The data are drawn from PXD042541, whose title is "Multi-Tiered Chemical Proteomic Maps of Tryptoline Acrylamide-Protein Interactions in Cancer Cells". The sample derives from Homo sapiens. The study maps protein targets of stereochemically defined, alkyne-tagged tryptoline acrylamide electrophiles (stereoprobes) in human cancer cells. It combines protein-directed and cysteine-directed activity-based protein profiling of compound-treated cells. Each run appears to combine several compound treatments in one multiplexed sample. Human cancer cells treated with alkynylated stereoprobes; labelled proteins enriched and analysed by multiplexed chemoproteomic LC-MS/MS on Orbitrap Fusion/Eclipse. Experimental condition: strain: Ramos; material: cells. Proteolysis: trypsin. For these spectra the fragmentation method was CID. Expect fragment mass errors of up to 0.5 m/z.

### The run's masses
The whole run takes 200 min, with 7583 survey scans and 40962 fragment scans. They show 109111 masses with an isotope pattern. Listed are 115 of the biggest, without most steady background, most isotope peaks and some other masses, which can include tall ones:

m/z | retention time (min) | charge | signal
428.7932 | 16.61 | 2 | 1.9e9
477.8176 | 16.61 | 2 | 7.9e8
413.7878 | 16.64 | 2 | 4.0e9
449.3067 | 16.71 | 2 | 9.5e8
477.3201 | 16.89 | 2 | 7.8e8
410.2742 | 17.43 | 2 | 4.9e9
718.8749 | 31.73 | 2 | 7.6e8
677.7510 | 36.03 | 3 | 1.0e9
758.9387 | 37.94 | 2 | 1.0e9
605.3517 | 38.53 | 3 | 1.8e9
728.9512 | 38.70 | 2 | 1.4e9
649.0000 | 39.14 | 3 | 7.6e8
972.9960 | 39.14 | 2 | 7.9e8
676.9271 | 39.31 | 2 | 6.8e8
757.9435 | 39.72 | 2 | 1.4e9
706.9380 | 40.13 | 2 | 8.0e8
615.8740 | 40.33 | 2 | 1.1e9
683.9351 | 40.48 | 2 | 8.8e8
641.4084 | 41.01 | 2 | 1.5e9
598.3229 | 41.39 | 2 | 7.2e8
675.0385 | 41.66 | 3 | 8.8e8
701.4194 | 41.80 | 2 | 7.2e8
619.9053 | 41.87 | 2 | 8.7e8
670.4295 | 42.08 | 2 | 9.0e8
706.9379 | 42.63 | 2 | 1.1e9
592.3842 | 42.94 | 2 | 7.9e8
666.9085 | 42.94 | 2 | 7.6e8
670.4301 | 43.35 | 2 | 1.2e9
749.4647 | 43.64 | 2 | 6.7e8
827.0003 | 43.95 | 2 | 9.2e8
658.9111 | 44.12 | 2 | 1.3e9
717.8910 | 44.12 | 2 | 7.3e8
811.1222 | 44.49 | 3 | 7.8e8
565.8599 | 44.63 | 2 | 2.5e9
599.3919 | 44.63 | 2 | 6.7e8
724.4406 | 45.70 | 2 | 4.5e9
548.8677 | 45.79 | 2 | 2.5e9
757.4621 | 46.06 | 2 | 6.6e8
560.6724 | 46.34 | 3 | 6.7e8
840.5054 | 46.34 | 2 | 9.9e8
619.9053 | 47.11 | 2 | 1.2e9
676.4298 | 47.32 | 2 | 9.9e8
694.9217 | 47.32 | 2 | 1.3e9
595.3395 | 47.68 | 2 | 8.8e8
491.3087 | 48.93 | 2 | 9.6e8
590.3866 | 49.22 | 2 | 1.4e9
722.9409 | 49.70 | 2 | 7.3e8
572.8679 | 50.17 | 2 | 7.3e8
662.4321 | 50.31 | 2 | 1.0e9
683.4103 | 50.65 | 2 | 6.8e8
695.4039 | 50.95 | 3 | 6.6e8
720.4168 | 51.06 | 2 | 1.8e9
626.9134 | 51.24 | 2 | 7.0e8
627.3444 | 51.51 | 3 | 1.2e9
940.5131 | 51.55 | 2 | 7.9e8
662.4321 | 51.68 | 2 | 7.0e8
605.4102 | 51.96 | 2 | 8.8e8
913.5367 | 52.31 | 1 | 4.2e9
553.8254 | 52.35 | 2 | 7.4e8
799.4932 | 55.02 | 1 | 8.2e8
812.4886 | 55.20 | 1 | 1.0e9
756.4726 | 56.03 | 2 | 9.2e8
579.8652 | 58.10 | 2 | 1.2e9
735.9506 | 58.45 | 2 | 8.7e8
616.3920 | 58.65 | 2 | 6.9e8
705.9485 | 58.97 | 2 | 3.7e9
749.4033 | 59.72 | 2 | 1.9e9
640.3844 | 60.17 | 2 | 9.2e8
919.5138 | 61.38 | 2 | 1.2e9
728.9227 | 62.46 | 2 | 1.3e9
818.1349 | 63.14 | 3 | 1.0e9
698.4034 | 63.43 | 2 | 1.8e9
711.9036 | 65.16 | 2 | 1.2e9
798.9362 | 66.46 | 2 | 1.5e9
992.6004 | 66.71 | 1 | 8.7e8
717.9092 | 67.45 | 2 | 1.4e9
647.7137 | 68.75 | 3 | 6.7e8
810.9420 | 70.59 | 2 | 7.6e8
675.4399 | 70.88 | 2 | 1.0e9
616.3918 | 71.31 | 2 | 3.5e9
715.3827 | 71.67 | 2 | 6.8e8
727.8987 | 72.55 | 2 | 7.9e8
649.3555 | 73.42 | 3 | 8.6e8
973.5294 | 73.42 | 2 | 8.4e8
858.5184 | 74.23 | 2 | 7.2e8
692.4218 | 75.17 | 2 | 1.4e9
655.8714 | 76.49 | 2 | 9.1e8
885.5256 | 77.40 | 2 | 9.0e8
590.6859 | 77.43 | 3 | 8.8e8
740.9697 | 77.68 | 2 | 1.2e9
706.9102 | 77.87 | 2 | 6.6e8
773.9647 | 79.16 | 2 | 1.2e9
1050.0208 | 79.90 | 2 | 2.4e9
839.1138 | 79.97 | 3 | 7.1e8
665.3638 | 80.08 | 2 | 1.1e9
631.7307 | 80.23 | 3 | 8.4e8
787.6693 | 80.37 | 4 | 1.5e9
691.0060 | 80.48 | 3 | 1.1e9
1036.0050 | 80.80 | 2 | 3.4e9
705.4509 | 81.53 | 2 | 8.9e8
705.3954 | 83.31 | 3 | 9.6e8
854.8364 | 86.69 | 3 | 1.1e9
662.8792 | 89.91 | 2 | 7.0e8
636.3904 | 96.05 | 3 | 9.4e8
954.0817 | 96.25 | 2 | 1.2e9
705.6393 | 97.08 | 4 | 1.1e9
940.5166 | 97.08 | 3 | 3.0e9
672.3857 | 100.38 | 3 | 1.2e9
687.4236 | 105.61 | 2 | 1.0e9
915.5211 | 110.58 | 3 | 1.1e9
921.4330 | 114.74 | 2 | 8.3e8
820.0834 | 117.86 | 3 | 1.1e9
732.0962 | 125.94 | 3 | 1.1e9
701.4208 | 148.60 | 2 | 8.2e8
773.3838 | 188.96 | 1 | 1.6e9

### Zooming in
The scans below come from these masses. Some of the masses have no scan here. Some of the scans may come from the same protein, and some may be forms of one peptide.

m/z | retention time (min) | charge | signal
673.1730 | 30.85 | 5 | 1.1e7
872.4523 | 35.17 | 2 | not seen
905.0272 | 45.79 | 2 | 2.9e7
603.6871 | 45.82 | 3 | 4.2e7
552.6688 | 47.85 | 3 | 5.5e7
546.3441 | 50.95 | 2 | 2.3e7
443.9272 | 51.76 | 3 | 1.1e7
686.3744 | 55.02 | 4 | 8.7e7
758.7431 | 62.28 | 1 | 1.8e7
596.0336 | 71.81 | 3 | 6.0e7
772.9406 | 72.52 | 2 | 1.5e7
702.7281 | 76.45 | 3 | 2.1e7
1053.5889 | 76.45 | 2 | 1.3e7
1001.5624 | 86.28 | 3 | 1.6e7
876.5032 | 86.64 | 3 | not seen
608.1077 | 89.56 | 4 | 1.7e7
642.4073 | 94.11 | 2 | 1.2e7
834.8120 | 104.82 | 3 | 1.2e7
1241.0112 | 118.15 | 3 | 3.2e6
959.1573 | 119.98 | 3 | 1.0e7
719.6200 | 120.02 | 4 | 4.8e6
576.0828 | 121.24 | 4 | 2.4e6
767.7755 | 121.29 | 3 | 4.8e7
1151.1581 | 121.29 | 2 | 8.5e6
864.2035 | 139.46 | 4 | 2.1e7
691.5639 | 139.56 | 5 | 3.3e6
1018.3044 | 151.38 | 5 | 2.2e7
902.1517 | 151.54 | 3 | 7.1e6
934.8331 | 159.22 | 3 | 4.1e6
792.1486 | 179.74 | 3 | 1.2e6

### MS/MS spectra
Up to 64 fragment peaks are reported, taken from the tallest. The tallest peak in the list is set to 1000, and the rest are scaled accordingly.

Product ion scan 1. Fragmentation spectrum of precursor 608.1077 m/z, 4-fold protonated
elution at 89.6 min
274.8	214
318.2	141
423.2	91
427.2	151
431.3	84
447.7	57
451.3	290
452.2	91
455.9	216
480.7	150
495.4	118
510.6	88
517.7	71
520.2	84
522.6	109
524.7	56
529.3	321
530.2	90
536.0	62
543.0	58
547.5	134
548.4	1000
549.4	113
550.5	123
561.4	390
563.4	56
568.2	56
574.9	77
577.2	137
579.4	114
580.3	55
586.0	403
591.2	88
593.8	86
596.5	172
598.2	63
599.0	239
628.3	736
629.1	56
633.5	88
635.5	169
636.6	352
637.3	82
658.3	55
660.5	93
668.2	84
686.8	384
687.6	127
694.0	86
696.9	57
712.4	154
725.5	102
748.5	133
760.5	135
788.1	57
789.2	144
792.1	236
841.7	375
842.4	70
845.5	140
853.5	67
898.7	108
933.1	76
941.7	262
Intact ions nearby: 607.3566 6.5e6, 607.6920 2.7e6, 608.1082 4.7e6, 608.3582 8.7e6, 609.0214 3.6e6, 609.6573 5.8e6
Fragment assignments: 451.3 = y1+ +K[TMTpro], 548.4 = y2+ +P, 274.8 = y2++, 635.5 = y3+ +S, 748.5 = y4+ +L, 522.6 = y7++ +PVV, 686.8 = y10++ +ITD, 760.5 = y11++ +F, 789.2 = y12++ +G, 596.5 = b2+ +K[TMTpro]Y, 725.5 = b3+ +E, 853.5 = b4+ +Q, 455.9 = b5++ +G, 529.3 = b6++ +F, 586.0 = b7++ +I, 636.6 = b8++ +T, 694.0 = b9++ +D, 792.1 = b11++ +PV, 841.7 = b12++ +V, 941.7 = b14++ +LS, 579.4 = b2-NH3+, 452.2 = y1+ iso1, 549.4 = y2+ iso1, 580.3 = b2-NH3+ iso1
Rank 1: K[TMTpro]YEQGFITDPVVLSPK[TMTpro]
Match probability: 0.80
Other contenders: [TMTpro]-KYEQGFITDPVVLSPK[TMTpro] (confidence 0.15)
The doubt is over which residue is modified.
From: Inosine-5'-monophosphate dehydrogenase 2 (IMPDH2, P12268)

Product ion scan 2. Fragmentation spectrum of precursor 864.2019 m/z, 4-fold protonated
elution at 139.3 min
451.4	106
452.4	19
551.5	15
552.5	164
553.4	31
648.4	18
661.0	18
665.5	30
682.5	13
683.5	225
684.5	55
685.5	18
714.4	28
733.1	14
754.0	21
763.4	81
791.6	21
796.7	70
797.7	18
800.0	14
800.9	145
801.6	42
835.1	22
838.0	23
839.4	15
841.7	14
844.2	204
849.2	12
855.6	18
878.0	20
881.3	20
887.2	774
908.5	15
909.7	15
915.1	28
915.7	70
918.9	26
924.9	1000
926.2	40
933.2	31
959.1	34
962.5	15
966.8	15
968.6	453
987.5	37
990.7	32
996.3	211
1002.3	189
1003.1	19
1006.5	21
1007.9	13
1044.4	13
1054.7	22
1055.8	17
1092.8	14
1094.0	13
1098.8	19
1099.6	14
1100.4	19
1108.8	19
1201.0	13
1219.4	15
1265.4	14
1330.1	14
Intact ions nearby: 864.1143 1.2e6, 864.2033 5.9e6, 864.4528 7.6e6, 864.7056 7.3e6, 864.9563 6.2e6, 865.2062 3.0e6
Fragment assignments: 451.4 = y1+ +K[TMTpro], 552.5 = y2+ +T, 683.5 = y3+ +M, 796.7 = y4+ +I, 1054.7 = y6+ +EE, 933.2 = b10++, 990.7 = b11++ +D, 763.4 = b13+++ +C[Carbamidomethyl]F, 800.9 = b14+++ +L, 924.9 = b17+++ +EEI, 968.6 = b18+++ +M, 1002.3 = b19+++ +T, 665.5 = y3-H2O+, 844.2 = b15+++ or y15-NH3+++, 887.2 = b16+++ or y16+++, 996.3 = b19-H2O+++ or b19-NH3+++, 452.4 = y1+ iso1, 553.4 = y2+ iso1, 684.5 = y3+ iso1, 797.7 = y4+ iso1, 1055.8 = y6+ iso1
Rank 1: [TMTpro]-DIDFLK[TMTpro]EEEHDC[Carbamidomethyl]FLEEIMTK[TMTpro]
Match probability: 0.99
Other contenders: none close
From: Inosine-5'-monophosphate dehydrogenase 2 (IMPDH2, P12268)

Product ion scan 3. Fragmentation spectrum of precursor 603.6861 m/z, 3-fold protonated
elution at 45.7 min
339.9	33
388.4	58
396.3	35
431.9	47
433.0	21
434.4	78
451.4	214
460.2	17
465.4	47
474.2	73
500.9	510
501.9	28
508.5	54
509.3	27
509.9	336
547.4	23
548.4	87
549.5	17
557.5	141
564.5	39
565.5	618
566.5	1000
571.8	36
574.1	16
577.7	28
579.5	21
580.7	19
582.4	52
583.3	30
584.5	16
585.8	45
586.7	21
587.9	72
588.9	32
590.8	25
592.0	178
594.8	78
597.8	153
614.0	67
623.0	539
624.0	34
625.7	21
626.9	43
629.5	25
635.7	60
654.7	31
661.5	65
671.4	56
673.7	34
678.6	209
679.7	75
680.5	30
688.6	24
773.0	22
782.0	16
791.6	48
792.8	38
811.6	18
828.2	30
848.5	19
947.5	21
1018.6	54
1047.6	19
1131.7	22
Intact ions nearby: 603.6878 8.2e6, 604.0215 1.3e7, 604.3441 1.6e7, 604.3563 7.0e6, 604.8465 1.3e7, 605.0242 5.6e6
Fragment assignments: 451.4 = y1+ +K[TMTpro], 565.5 = y2+ +N, 678.6 = y3+ +L, 791.6 = y4+ +L, 431.9 = y5++ +A, 688.6 = y12++, 947.5 = b8+, 1018.6 = b9+ +A, 509.9 = b9++, 1131.7 = b10+ +L, 566.5 = b10++, 623.0 = b11++ +L, 548.4 = y2-NH3+, 661.5 = y3-NH3+, 500.9 = b9-H2O++, 557.5 = b10-H2O++, 597.8 = parent-H2O+++, 549.5 = y2-NH3+ iso1, 679.7 = y3+ iso1
Rank 1: [TMTpro]-EPSGGGGTALLNK[TMTpro]
Match probability: 0.99
Other contenders: none close
From: mRNA decay activator protein ZFP36L2 (ZFP36L2, P47974)

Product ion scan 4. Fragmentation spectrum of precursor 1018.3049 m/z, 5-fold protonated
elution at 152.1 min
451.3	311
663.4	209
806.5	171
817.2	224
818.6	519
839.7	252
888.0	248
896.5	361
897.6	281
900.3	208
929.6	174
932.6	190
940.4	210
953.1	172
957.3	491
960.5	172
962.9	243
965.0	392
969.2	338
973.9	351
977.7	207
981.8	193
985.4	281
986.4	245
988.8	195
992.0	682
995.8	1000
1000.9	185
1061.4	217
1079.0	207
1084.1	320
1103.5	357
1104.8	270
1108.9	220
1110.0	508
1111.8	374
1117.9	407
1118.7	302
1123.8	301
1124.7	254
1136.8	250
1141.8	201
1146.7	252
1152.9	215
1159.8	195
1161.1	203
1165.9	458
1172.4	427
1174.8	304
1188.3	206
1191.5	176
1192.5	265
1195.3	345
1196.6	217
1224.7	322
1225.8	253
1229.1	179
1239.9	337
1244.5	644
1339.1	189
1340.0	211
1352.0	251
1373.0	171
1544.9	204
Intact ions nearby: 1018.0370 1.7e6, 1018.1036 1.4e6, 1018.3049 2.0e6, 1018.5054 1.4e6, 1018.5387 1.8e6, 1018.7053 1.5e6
Fragment assignments: no ion series assigned
Rank 1: no reliable match

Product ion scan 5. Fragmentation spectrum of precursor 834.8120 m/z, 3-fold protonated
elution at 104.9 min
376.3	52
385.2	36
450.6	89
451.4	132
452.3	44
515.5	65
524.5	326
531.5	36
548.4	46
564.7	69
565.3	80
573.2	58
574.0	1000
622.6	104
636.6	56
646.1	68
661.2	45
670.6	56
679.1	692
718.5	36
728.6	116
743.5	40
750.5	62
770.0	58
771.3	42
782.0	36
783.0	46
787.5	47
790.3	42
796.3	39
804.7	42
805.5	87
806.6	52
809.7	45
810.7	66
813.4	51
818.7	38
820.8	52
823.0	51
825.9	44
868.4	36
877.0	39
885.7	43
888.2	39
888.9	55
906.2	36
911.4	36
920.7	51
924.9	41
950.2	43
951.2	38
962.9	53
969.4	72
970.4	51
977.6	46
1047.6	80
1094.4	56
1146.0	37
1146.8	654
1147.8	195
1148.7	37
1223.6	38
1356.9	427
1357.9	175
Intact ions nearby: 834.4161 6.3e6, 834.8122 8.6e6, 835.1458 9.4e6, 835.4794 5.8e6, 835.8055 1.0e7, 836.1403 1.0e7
Fragment assignments: 451.4 = y1+ +K[TMTpro], 636.6 = y3+ +GQ, 750.5 = y4+ +N, 920.7 = y6+ +GL, 728.6 = y11++, 376.3 = b1+ +[TMTpro]-A, 718.5 = b5+, 805.5 = b6+ +S, 1047.6 = b8+ +LE, 524.5 = b8++, 574.0 = b9++ +V, 622.6 = b10++ +P, 787.5 = b6-H2O+, 679.1 = y10++ or b11++, 1146.8 = y8+ or b9+, 1356.9 = y10+ or b11+, 452.3 = y1+ iso1, 806.6 = b6+ iso1
Rank 1: [TMTpro]-APSGTSLEVPIPEGLNGQK[TMTpro]
Match probability: 0.99
Other contenders: none close
From: Transcription factor E2F4 (E2F4, Q16254)

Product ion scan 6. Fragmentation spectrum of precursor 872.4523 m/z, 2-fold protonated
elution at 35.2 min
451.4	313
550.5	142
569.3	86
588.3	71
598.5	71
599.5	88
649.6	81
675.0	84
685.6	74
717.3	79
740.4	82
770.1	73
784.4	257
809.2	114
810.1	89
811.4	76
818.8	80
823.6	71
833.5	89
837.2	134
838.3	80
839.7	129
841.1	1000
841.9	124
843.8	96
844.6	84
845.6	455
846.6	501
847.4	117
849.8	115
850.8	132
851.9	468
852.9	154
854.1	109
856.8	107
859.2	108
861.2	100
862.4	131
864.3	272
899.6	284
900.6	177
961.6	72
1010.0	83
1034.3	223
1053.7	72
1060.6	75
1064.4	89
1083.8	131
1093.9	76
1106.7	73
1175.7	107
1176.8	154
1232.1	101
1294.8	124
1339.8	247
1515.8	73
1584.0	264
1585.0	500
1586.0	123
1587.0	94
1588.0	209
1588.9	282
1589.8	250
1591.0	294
Fragment assignments: 451.4 = y1+ +K[TMTpro], 598.5 = y2+ +F, 685.6 = y3+ +S, 845.6 = y4+ +C[Carbamidomethyl], 1175.7 = y7+ +SQD, 588.3 = y7++, 569.3 = b2+ +[TMTpro]-TY, 784.4 = b4+ +SQ, 899.6 = b5+ +D, 864.3 = parent-NH3++, 900.6 = b5+ iso1
Rank 1: [TMTpro]-TYSQDC[Carbamidomethyl]SFK[TMTpro]
Match probability: 0.90
Other contenders: none close
From: Protein polybromo-1 (PBRM1, Q86U86)

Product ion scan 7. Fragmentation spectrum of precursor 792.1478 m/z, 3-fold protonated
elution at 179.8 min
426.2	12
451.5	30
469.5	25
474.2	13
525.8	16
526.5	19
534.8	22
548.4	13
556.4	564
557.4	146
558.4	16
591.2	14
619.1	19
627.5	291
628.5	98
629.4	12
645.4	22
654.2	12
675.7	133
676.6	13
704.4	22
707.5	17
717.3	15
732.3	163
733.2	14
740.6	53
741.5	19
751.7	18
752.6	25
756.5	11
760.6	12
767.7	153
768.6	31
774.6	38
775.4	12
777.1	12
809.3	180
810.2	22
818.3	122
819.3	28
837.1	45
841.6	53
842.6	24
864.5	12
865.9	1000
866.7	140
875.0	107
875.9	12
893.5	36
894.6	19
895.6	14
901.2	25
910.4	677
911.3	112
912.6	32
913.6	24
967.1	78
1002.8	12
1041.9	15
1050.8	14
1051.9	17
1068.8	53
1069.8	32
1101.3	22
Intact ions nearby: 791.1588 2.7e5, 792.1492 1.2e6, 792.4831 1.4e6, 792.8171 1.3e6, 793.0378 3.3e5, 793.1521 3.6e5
Fragment assignments: 556.4 = y5+, 627.5 = y6+ +A, 740.6 = y7+ +L, 841.6 = y8+ +T, 912.6 = y9+ +A, 1068.8 = b7+, 675.7 = b10++ +PAL, 732.3 = b11++ +L, 767.7 = b12++ +A, 818.3 = b13++ +T, 875.0 = b14++ +L, 910.4 = b15++ +A, 809.3 = b13-H2O++, 865.9 = b14-H2O++, 901.2 = b15-H2O++, 557.4 = y5+ iso1, 628.5 = y6+ iso1, 741.5 = y7+ iso1, 842.6 = y8+ iso1, 1069.8 = b7+ iso1
Rank 1: [TMTpro]-FLAAFTLPALLATLAPQGVR
Match probability: 0.90
Other contenders: none close
From: snRNA-activating protein complex subunit 4 (SNAPC4, Q5SXM2)

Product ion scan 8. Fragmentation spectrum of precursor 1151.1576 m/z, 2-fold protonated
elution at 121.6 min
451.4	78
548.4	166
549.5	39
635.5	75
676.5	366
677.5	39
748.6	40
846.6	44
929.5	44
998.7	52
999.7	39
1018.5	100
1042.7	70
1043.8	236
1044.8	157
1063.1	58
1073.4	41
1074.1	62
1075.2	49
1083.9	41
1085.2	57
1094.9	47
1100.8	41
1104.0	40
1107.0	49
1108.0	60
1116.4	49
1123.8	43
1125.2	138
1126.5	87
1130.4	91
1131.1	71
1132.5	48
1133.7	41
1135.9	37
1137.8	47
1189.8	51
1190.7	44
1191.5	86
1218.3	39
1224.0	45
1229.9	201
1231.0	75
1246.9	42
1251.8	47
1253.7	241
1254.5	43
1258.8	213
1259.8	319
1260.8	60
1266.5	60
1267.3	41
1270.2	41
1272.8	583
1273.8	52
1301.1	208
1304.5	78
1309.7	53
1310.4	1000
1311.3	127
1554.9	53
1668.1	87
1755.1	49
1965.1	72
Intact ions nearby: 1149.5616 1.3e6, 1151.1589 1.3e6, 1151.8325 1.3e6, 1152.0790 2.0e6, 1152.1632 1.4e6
Fragment assignments: 451.4 = y1+ +K[TMTpro], 548.4 = y2+ +P, 635.5 = y3+ +S, 748.6 = y4+ +L, 1043.8 = y7+ +PVV, 1259.8 = y9+ +TD, 929.5 = b5+, 1042.7 = b6+ +I, 1258.8 = b8+ +TD, 549.5 = y2+ iso1, 1044.8 = y7+ iso1, 1260.8 = y9+ iso1
Rank 1: [TMTpro]-YEQGFITDPVVLSPK[TMTpro]
Match probability: 0.99
Other contenders: none close
From: Inosine-5'-monophosphate dehydrogenase 2 (IMPDH2, P12268)

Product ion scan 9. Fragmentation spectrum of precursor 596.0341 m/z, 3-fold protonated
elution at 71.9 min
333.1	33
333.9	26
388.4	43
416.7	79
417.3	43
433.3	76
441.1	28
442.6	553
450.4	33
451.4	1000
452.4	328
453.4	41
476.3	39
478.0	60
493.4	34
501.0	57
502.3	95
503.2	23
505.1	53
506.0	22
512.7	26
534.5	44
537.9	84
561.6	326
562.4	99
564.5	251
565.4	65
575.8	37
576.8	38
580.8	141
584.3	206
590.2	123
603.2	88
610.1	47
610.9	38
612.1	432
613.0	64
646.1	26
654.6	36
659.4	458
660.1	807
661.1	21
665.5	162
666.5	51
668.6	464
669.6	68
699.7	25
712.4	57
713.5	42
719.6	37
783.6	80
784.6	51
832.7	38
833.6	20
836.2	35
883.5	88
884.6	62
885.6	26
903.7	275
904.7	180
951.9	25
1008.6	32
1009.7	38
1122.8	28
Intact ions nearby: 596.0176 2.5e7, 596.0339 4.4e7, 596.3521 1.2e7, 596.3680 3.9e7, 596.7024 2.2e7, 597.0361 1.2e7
Fragment assignments: 451.4 = y1+ +K[TMTpro], 564.5 = y2+ +L, 665.5 = y3+ +T, 502.3 = y7++, 537.9 = y8++ +A, 712.4 = b6+, 783.6 = b7+ +A, 476.3 = b9++ +PA, 1008.6 = b10+ +G, 561.6 = b11++ +I, 612.1 = b12++ +T, 668.6 = b13++ +L, 659.4 = b13-H2O++, 590.2 = parent-H2O+++, 452.4 = y1+ iso1, 565.4 = y2+ iso1, 666.5 = y3+ iso1, 784.6 = b7+ iso1
Rank 1: REDLVVAPAGITLK[TMTpro]
Match probability: 0.99
Other contenders: none close
From: Inosine-5'-monophosphate dehydrogenase 2 (IMPDH2, P12268)

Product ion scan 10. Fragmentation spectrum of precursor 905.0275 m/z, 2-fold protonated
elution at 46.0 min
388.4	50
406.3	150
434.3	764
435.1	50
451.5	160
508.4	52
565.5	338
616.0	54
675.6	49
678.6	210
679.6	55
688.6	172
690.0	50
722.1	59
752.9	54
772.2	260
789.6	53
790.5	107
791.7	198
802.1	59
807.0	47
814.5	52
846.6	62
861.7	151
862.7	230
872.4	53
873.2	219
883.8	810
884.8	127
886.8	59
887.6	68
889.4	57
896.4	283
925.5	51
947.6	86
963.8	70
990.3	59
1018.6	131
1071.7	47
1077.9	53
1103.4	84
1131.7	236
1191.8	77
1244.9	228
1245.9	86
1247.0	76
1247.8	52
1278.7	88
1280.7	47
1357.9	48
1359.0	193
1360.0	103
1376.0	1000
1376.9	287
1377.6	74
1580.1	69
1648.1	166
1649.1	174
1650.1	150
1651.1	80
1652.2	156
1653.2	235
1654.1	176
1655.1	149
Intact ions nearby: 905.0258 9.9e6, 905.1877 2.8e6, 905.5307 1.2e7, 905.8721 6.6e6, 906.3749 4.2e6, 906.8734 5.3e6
The same neutral mass as scan 3, in a different charge state and at about the same time. The peaks in common include scan 3's b8+, b9+, b10+, y1+, y2+, y3+, y4+ and y12++.
Fragment assignments: 451.5 = y1+ +K[TMTpro], 565.5 = y2+ +N, 678.6 = y3+ +L, 791.7 = y4+ +L, 862.7 = y5+ +A, 963.8 = y6+ +T, 1077.9 = y8+ +GG, 1191.8 = y10+ +GG, 1376.0 = y12+ +PS, 688.6 = y12++, 434.3 = b1+ +[TMTpro]-E, 675.6 = b4+ +PSG, 789.6 = b6+ +GG, 846.6 = b7+ +G, 947.6 = b8+ +T, 1018.6 = b9+ +A, 1131.7 = b10+ +L, 1244.9 = b11+ +L, 1359.0 = b12+ +N, 1357.9 = y12-H2O+, 406.3 = a1+, 896.4 = parent-H2O++, 679.6 = y3+ iso1, 1245.9 = b11+ iso1, 1360.0 = b12+ iso1, 1376.9 = y12+ iso1
Rank 1: [TMTpro]-EPSGGGGTALLNK[TMTpro]
Match probability: 0.99
Other contenders: none close
From: mRNA decay activator protein ZFP36L2 (ZFP36L2, P47974)

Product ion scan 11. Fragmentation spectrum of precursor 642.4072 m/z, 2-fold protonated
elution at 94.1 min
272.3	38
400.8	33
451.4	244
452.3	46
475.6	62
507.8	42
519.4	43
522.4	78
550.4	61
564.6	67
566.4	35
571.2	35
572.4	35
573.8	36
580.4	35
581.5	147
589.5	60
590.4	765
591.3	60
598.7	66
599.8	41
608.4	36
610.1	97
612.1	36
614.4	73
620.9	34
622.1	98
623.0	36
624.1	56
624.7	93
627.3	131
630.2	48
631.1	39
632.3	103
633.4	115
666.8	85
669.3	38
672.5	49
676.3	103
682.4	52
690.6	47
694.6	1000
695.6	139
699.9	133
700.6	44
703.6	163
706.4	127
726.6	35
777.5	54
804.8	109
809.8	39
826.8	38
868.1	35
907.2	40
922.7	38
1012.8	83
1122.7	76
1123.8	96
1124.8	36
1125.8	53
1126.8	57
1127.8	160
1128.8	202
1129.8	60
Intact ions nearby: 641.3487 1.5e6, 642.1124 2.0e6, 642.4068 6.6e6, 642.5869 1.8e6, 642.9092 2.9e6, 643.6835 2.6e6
Fragment assignments: 272.3 = y2+ +PR, 581.5 = y5+ +PVL, 694.6 = y6+ +I, 922.7 = y8+ +ID, 475.6 = b2+ +[TMTpro]-GI, 590.4 = b3+ +D, 703.6 = b4+ +I, 1012.8 = b7+ +PVL, 633.4 = parent-H2O++, 591.3 = b3+ iso1, 695.6 = y6+ iso1
Rank 1: [TMTpro]-GIDIPVLPR
Match probability: 0.95
Other contenders: none close
From: Phosphatidylinositol 4,5-bisphosphate 3-kinase catalytic subunit gamma isoform (PIK3CG, P48736)

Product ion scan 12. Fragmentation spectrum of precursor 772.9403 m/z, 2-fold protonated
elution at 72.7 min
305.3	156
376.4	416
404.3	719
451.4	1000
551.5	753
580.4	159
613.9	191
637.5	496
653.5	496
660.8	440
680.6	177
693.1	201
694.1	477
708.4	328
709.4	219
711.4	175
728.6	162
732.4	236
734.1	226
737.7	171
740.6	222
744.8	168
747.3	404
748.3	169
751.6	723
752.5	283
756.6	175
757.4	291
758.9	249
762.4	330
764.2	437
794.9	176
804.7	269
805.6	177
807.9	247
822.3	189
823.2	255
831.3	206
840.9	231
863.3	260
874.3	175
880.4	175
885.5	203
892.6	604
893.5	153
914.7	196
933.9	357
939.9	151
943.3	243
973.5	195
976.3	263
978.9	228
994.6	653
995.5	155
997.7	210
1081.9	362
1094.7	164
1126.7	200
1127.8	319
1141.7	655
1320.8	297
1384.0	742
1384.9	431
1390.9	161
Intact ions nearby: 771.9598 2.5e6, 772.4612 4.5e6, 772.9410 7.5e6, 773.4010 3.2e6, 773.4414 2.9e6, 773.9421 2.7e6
Fragment assignments: 451.4 = y1+ +K[TMTpro], 653.5 = y3+ +MA, 994.6 = y6+ +PED, 1141.7 = y7+ +F, 404.3 = b1+ +[TMTpro]-V, 551.5 = b2+ +F, 892.6 = b5+ +PED, 1094.7 = b7+ +MA, 376.4 = a1+, 764.2 = parent-H2O++, 893.5 = b5+ iso1, 995.5 = y6+ iso1
Rank 1: [TMTpro]-VFPEDMAK[TMTpro]
Match probability: 0.90
Other contenders: none close
From: Mediator of RNA polymerase II transcription subunit 10 (MED10, Q9BTT4)

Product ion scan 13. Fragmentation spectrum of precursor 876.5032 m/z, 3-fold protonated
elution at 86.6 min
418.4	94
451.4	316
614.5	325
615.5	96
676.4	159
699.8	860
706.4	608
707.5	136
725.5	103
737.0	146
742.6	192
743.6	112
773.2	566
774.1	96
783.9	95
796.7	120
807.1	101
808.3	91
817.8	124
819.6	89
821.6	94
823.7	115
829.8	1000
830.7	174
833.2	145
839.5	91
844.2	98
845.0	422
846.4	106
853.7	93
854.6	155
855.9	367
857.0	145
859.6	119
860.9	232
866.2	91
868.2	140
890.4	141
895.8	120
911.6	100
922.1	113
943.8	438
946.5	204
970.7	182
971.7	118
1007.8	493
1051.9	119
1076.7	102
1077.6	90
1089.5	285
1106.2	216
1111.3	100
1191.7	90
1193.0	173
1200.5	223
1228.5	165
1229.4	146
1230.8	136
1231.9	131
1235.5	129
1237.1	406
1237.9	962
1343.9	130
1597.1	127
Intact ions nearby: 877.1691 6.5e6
Fragment assignments: 451.4 = y1+ +K[TMTpro], 614.5 = y2+ +Y, 742.6 = y3+ +Q, 970.7 = y5+ +VE, 1230.8 = y7+ +FI, 846.4 = y11++, 418.4 = b1+ +[TMTpro]-I, 699.8 = b7++, 773.2 = b8++ +F, 829.8 = b9++ +I, 943.8 = b11++ +VE, 1007.8 = b12++ +Q, 1089.5 = b13++ +Y, 725.5 = y3-NH3+, 854.6 = y4-NH3+, 615.5 = y2+ iso1, 743.6 = y3+ iso1, 971.7 = y5+ iso1, 1231.9 = y7+ iso1
Rank 1: [TMTpro]-ISK[TMTpro]ESEDFIVEQYK[TMTpro]
Match probability: 0.98
Other contenders: none close
From: DNA replication licensing factor MCM6 (MCM6, Q14566)

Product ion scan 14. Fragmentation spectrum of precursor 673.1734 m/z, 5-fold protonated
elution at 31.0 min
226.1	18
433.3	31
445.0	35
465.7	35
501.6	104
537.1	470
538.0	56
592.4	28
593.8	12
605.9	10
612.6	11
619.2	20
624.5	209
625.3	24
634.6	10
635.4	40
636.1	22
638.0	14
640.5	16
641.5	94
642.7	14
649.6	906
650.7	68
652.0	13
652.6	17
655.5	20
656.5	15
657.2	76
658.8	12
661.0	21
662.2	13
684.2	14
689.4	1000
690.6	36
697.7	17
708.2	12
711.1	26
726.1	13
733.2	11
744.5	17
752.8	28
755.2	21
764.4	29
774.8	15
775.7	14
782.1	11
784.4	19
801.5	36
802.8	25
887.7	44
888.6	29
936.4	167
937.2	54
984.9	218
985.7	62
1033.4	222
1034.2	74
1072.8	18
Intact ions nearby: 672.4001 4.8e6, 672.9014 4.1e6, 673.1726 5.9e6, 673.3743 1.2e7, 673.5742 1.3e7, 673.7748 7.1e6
Fragment assignments: 711.1 = y14++, 887.7 = y17++ +PQQ, 936.4 = y18++ +P, 624.5 = y18+++, 984.9 = y19++ +P, 1033.4 = y20++ +P, 689.4 = y20+++, 445.0 = b6++, 501.6 = b7++ +L, 537.1 = b8++ +A, 649.6 = b10++ +PQ, 433.3 = a1+
Rank 1: [TMTpro]-RGAEGILAPQPPPPQQHQERPGAAAIGSAR
Match probability: 0.90
Other contenders: none close
From: Ataxin-2-like protein (ATXN2L, Q8WWM7)

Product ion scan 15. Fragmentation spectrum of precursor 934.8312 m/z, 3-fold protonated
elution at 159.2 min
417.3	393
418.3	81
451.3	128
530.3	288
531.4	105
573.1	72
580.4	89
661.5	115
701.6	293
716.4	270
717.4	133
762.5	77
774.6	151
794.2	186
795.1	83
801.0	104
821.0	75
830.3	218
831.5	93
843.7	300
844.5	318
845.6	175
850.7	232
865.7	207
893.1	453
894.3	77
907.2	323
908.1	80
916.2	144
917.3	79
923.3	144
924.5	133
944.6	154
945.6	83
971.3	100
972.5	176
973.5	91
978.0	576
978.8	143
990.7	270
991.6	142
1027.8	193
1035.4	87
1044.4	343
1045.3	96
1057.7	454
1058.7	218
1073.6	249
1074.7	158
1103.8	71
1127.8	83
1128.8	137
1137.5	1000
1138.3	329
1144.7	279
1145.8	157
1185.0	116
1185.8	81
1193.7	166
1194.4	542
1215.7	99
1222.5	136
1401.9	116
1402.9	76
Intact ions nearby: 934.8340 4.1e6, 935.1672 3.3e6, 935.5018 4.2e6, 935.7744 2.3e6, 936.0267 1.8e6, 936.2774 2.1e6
Fragment assignments: 417.3 = y4+, 530.3 = y5+ +L, 716.4 = y6+ +W, 844.5 = y7+ +Q, 972.5 = y8+ +Q, 1073.6 = y9+ +T, 1215.7 = y11+ +AA, 661.5 = b4+, 774.6 = b5+ +L, 944.6 = b7+ +GL, 1057.7 = b8+ +L, 1144.7 = b9+ +S, 1401.9 = b11+ +QE, 865.7 = b15++, 916.2 = b16++ +T, 1044.4 = b18++ +QQ, 1137.5 = b19++ +W, 1193.7 = b20++ +L, 1222.5 = b21++ +G, 907.2 = b16-H2O++, 701.6 = y13++ or b11++, 830.3 = b14++ or y15++, 418.3 = y4+ iso1, 531.4 = y5+ iso1, 717.4 = y6+ iso1, 845.6 = y7+ iso1, 945.6 = b7+ iso1, 973.5 = y8+ iso1, 1058.7 = b8+ iso1, 1074.7 = y9+ iso1, 1145.8 = b9+ iso1, 1402.9 = b11+ iso1
Rank 1: [TMTpro]-GALDLGLLSQEGEAATQQWLGGQR
Match probability: 0.99
Other contenders: none close
From: snRNA-activating protein complex subunit 4 (SNAPC4, Q5SXM2)

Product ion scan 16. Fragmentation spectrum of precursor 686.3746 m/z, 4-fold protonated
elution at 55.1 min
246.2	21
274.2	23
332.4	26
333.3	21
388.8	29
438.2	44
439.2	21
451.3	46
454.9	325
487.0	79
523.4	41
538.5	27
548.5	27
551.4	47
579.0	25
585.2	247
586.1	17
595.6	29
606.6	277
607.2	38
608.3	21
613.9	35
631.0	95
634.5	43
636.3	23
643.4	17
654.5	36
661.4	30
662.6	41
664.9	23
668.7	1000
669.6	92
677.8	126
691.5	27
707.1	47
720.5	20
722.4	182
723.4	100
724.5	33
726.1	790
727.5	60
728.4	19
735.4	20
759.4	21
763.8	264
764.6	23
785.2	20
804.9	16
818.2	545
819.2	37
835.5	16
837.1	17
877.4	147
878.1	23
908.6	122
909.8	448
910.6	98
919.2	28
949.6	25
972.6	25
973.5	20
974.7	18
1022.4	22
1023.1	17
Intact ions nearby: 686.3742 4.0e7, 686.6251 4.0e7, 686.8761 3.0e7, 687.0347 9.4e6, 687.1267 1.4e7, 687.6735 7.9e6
Fragment assignments: no ion series assigned
Rank 1: no reliable match

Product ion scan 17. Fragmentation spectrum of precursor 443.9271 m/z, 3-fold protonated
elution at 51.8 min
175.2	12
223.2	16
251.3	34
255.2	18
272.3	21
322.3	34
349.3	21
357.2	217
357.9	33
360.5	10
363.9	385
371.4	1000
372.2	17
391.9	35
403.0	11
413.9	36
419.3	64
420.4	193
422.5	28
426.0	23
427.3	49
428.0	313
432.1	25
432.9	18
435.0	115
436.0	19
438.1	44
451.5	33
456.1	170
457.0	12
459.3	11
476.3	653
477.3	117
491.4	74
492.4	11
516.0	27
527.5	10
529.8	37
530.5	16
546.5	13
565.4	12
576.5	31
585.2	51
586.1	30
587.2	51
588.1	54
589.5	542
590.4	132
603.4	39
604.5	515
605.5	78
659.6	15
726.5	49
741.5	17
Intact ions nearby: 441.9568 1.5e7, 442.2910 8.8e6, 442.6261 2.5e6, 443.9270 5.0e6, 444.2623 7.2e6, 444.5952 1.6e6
Fragment assignments: 272.3 = y2+ +PR, 419.3 = y3+ +F, 476.3 = y4+ +G, 589.5 = y5+ +L, 726.5 = y6+ +H, 363.9 = y6++, 456.1 = y8++ +AL, 491.4 = b2+ +[TMTpro]-DA, 604.5 = b3+ +L, 741.5 = b4+ +H, 371.4 = b4++, 428.0 = b5++ +L, 576.5 = a3+, 420.4 = b1+ or y7++, 477.3 = y4+ iso1, 492.4 = b2+ iso1, 590.4 = y5+ iso1, 605.5 = b3+ iso1
Rank 1: [TMTpro]-DALHLGFPR
Match probability: 0.99
Other contenders: none close
From: mRNA decay activator protein ZFP36L2 (ZFP36L2, P47974)

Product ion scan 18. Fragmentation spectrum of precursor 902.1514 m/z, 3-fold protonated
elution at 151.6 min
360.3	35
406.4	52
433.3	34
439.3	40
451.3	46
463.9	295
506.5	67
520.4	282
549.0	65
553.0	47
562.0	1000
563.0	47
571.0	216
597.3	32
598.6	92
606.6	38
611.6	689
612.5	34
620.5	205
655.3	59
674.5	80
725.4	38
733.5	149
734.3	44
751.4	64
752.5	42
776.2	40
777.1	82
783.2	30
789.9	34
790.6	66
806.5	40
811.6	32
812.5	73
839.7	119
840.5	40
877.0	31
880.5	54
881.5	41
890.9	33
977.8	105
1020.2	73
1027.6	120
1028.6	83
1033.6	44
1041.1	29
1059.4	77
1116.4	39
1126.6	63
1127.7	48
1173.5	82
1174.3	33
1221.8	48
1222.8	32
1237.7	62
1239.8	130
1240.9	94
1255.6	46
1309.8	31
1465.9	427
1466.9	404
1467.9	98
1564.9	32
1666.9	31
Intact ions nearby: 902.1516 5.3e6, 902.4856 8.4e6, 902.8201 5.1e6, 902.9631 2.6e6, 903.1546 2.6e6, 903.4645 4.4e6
Fragment assignments: 360.3 = y3+ +QGR, 751.4 = y6+ +YID, 880.5 = y7+ +E, 1027.6 = y8+ +F, 1126.6 = y9+ +V, 1255.6 = y10+ +E, 1465.9 = y12+ +PL, 1564.9 = y13+ +V, 783.2 = y13++, 433.3 = b1+ +[TMTpro]-Q, 674.5 = b3+ +QL, 811.6 = b4+ +H, 406.4 = b4++, 463.9 = b5++ +D, 520.4 = b6++ +I, 571.0 = b7++ +T, 1239.8 = b8+ +V, 620.5 = b8++, 839.7 = b12++, 977.8 = b14++ +FE, 1173.5 = b17++ +YID, 562.0 = b7-H2O++, 1221.8 = b8-H2O+, 611.6 = b8-H2O++, 733.5 = y12++ or y6-H2O+, 1028.6 = y8+ iso1, 1127.7 = y9+ iso1, 1240.9 = b8+ iso1, 1466.9 = y12+ iso1
Rank 1: [TMTpro]-QQLHDITVPLEVFEYIDQGR
Match probability: 0.99
Other contenders: none close
From: Mediator of RNA polymerase II transcription subunit 10 (MED10, Q9BTT4)

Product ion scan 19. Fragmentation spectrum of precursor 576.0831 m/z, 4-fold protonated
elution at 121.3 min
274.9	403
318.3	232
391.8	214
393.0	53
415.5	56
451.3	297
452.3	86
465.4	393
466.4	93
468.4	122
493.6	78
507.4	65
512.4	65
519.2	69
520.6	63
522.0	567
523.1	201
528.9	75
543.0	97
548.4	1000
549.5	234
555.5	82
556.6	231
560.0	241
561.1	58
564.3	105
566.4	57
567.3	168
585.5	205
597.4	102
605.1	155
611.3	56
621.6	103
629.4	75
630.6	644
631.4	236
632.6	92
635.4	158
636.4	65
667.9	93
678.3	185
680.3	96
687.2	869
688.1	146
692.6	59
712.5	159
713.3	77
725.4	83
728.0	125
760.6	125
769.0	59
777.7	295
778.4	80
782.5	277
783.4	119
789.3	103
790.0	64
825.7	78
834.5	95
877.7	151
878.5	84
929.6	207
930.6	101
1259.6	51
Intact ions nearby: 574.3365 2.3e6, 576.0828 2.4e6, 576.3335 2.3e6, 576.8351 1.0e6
Same neutral mass as scan 8, in a different charge state and at about the same time. Recurring here: scan 8's b5+, y1+, y2+ and y3+.
Fragment assignments: 451.3 = y1+ +K[TMTpro], 548.4 = y2+ +P, 274.9 = y2++, 635.4 = y3+ +S, 318.3 = y3++, 630.6 = y9++, 687.2 = y10++ +I, 760.6 = y11++ +F, 789.3 = y12++ +G, 468.4 = b1+ +[TMTpro]-Y, 597.4 = b2+ +E, 725.4 = b3+ +Q, 782.5 = b4+ +G, 929.6 = b5+ +F, 465.4 = b5++, 678.3 = b9++, 728.0 = b10++ +V, 777.7 = b11++ +V, 877.7 = b13++ +LS, 522.0 = b6++ or y7++, 452.3 = y1+ iso1, 549.5 = y2+ iso1, 636.4 = y3+ iso1, 783.4 = b4+ iso1, 930.6 = b5+ iso1
Rank 1: [TMTpro]-YEQGFITDPVVLSPK[TMTpro]
Match probability: 0.99
Other contenders: none close
From: Inosine-5'-monophosphate dehydrogenase 2 (IMPDH2, P12268)

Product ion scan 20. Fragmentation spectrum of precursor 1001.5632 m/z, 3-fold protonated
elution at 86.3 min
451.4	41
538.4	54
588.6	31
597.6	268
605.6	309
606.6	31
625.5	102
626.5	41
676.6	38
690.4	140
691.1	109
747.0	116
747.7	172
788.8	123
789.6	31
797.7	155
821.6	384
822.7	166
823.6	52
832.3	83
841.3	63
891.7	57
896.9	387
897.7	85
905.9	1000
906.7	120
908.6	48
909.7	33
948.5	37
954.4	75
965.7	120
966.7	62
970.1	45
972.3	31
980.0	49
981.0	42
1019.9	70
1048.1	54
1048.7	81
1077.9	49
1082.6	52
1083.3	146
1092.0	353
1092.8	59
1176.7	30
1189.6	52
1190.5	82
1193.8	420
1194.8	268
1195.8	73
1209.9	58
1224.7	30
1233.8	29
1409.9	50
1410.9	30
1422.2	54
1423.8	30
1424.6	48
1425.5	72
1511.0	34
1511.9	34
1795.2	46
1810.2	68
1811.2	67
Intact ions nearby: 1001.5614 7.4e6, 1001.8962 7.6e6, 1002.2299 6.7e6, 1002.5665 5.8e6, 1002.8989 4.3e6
Fragment assignments: 451.4 = y1+ +K[TMTpro], 538.4 = y2+ +S, 625.5 = y3+ +S, 821.6 = y5+ +PV, 908.6 = y6+ +S, 965.7 = y7+ +G, 1193.8 = y9+ +PM, 597.6 = y9++, 1409.9 = y11+ +SE, 1511.0 = y12+ +T, 1209.9 = b5+, 605.6 = b5++, 690.4 = b7++ +GL, 797.7 = b9++ +LT, 841.3 = b10++ +S, 1810.2 = b11+ +E, 905.9 = b11++, 954.4 = b12++ +P, 1019.9 = b13++ +M, 1092.0 = b15++ +GS, 948.5 = y7-NH3+, 1176.7 = y9-NH3+, 788.8 = b9-H2O++, 832.3 = b10-H2O++, 747.0 = b8++ or y12-H2O++, 626.5 = y3+ iso1, 822.7 = y5+ iso1, 909.7 = y6+ iso1, 966.7 = y7+ iso1, 1194.8 = y9+ iso1, 1410.9 = y11+ iso1, 1511.9 = y12+ iso1, 1811.2 = b11+ iso1
Rank 1: [TMTpro]-EK[TMTpro]EVDGLLTSEPMGSPVSSK[TMTpro]
Match probability: 0.99
Other contenders: none close
From: Ataxin-2-like protein (ATXN2L, Q8WWM7)

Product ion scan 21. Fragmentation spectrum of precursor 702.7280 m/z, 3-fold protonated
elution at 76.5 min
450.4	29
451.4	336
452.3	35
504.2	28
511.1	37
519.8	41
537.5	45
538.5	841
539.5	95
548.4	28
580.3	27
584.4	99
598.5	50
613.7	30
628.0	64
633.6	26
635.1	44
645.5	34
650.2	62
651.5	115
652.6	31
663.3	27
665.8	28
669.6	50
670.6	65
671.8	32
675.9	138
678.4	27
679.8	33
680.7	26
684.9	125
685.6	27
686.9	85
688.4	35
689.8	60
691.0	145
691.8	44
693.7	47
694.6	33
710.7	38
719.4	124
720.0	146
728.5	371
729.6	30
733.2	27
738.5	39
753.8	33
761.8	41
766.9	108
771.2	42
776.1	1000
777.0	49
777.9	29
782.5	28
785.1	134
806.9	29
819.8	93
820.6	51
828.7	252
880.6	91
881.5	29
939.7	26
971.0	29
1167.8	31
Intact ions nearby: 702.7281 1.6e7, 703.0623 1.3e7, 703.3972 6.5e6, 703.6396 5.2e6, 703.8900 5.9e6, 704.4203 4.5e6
Fragment assignments: 451.4 = y1+ +K[TMTpro], 538.5 = y2+ +S, 651.5 = y3+ +I, 738.5 = y4+ +S, 670.6 = y10++, 880.6 = b5+, 1167.8 = b8+ +SAE, 584.4 = b8++, 684.9 = b10++ +SN, 728.5 = b11++ +S, 785.1 = b12++ +I, 828.7 = b13++ +S, 675.9 = b10-H2O++, 719.4 = b11-H2O++, 776.1 = b12-H2O++, 819.8 = b13-H2O++ or y13++, 452.3 = y1+ iso1, 539.5 = y2+ iso1, 652.6 = y3+ iso1, 881.5 = b5+ iso1
Rank 1: [TMTpro]-YIEGLSAESNSISK[TMTpro]
Match probability: 0.99
Other contenders: none close
From: Protein polybromo-1 (PBRM1, Q86U86)

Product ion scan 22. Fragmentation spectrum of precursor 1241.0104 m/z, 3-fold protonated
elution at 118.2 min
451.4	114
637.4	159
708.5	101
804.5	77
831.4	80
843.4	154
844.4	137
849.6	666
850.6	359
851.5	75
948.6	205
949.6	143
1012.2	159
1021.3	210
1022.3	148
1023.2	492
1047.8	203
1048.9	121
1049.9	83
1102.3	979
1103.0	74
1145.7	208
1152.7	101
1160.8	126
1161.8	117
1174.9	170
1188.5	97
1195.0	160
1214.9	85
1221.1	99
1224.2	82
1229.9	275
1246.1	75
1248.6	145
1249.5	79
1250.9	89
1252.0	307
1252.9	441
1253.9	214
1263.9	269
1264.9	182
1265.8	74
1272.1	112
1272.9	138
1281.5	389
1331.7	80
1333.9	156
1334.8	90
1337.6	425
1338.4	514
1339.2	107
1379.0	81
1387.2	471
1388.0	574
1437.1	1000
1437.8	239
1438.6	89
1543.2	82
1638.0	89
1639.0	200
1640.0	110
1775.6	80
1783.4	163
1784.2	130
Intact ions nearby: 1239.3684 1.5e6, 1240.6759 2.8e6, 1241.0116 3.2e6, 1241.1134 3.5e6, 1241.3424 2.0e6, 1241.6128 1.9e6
Fragment assignments: 451.4 = y1+ +K[TMTpro], 637.4 = y3+ +VS, 849.6 = y5+ +PD, 948.6 = y6+ +V, 1047.8 = y7+ +V, 1160.8 = y8+ +I, 1252.0 = y17++, 804.5 = b5+, 1281.5 = b19++, 1337.6 = b20++ +I, 1387.2 = b21++ +V, 1437.1 = b22++ +V, 1543.2 = b24++ +PD, 1145.7 = b16++ or b9-NH3+, 850.6 = y5+ iso1, 949.6 = y6+ iso1, 1048.9 = y7+ iso1
Rank 1: [TMTpro]-AEAVESAQ[Deamidated]AGDK[TMTpro]C[Carbamidomethyl]DFTGTLIVVPDVSK[TMTpro]
Match probability: 0.45
Other contenders: other (confidence 0.55)
From: DNA replication licensing factor MCM6 (MCM6, Q14566), if the peptide is right

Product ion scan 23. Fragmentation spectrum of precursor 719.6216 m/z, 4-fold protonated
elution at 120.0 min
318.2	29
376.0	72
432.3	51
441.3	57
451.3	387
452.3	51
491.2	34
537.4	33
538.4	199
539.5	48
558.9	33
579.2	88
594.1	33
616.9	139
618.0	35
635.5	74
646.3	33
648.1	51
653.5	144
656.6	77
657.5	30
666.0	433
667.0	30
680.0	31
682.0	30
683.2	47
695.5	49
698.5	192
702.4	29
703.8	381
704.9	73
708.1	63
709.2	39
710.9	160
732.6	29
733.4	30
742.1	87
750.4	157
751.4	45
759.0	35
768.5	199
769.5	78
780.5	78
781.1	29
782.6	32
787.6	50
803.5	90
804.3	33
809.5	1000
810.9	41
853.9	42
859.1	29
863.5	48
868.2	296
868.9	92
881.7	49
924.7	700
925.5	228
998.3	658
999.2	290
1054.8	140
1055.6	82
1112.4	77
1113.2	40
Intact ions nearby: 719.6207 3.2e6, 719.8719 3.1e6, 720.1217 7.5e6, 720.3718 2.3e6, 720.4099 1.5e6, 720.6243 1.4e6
Fragment assignments: 451.3 = y1+ +K[TMTpro], 538.4 = y2+ +S, 653.5 = y3+ +D, 768.5 = y4+ +D, 868.2 = b11++, 924.7 = b12++ +L, 998.3 = b13++ +F, 1054.8 = b14++ +L, 750.4 = y4-H2O+, 863.5 = y5-H2O+, 452.3 = y1+ iso1, 539.5 = y2+ iso1, 769.5 = y4+ iso1
Rank 1: [TMTpro]-EYFYYVDHQGQLFLDDSK[TMTpro]
Match probability: 0.99
Other contenders: none close
From: UPF0598 protein C8orf82 (C8orf82, Q6P1X6)

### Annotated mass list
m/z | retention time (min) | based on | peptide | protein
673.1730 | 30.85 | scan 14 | [TMTpro]-RGAEGILAPQPPPPQQHQERPGAAAIGSAR | ATXN2L
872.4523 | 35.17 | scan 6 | [TMTpro]-TYSQDC[Carbamidomethyl]SFK[TMTpro] | PBRM1
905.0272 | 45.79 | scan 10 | [TMTpro]-EPSGGGGTALLNK[TMTpro] | ZFP36L2
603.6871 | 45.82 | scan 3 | [TMTpro]-EPSGGGGTALLNK[TMTpro] | ZFP36L2
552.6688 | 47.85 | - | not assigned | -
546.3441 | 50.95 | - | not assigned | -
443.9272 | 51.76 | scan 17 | [TMTpro]-DALHLGFPR | ZFP36L2
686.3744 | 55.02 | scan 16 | not assigned | -
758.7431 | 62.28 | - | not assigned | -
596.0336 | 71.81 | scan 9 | REDLVVAPAGITLK[TMTpro] | IMPDH2
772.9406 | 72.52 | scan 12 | [TMTpro]-VFPEDMAK[TMTpro] | MED10
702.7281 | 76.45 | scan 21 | [TMTpro]-YIEGLSAESNSISK[TMTpro] | PBRM1
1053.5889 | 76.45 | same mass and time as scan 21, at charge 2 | [TMTpro]-YIEGLSAESNSISK[TMTpro] | PBRM1
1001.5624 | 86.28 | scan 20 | [TMTpro]-EK[TMTpro]EVDGLLTSEPMGSPVSSK[TMTpro] | ATXN2L
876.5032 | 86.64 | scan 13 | [TMTpro]-ISK[TMTpro]ESEDFIVEQYK[TMTpro] | MCM6
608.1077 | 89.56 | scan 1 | K[TMTpro]YEQGFITDPVVLSPK[TMTpro] (site uncertain) | IMPDH2
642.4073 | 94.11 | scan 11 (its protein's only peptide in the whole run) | [TMTpro]-GIDIPVLPR | PIK3CG (rests on one peptide)
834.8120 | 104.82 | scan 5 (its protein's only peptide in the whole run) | [TMTpro]-APSGTSLEVPIPEGLNGQK[TMTpro] | E2F4 (rests on one peptide)
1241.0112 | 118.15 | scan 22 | [TMTpro]-AEAVESAQ[Deamidated]AGDK[TMTpro]C[Carbamidomethyl]DFTGTLIVVPDVSK[TMTpro] (only a guess) | MCM6, if the peptide is right
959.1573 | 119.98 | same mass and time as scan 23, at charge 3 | [TMTpro]-EYFYYVDHQGQLFLDDSK[TMTpro] | C8orf82
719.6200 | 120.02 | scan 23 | [TMTpro]-EYFYYVDHQGQLFLDDSK[TMTpro] | C8orf82
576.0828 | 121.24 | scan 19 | [TMTpro]-YEQGFITDPVVLSPK[TMTpro] | IMPDH2
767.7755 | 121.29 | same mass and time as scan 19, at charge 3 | [TMTpro]-YEQGFITDPVVLSPK[TMTpro] | IMPDH2
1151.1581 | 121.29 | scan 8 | [TMTpro]-YEQGFITDPVVLSPK[TMTpro] | IMPDH2
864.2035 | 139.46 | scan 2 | [TMTpro]-DIDFLK[TMTpro]EEEHDC[Carbamidomethyl]FLEEIMTK[TMTpro] | IMPDH2
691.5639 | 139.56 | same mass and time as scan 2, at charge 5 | [TMTpro]-DIDFLK[TMTpro]EEEHDC[Carbamidomethyl]FLEEIMTK[TMTpro] | IMPDH2
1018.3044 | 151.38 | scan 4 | not assigned | -
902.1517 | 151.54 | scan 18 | [TMTpro]-QQLHDITVPLEVFEYIDQGR | MED10
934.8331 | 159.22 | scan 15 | [TMTpro]-GALDLGLLSQEGEAATQQWLGGQR | SNAPC4
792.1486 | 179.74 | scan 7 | [TMTpro]-FLAAFTLPALLATLAPQGVR | SNAPC4

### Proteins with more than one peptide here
- Scans 1, 2, 8, 9 and 19: 4 peptides of Inosine-5'-monophosphate dehydrogenase 2 (IMPDH2, P12268). These scans cover residues 109-124 and 162-195 of its 514 residues.
- Scans 3, 10 and 17: 2 peptides of mRNA decay activator protein ZFP36L2 (ZFP36L2, P47974). These scans cover residues 103-115 and 240-248 of its 494 residues.
- Scans 6 and 21: 2 peptides of Protein polybromo-1 (PBRM1, Q86U86). These scans cover residues 946-954 and 1613-1626 of its 1689 residues.
- Scans 7 and 15: 2 peptides of snRNA-activating protein complex subunit 4 (SNAPC4, Q5SXM2). These scans cover residues 1267-1290 and 1368-1387 of its 1469 residues.
- Scans 12 and 18: 2 peptides of Mediator of RNA polymerase II transcription subunit 10 (MED10, Q9BTT4). These scans cover residues 56-75 and 116-123 of its 135 residues.
- Scans 14 and 20: 2 peptides of Ataxin-2-like protein (ATXN2L, Q8WWM7). These scans cover residues 71-100 and 580-599 of its 1075 residues.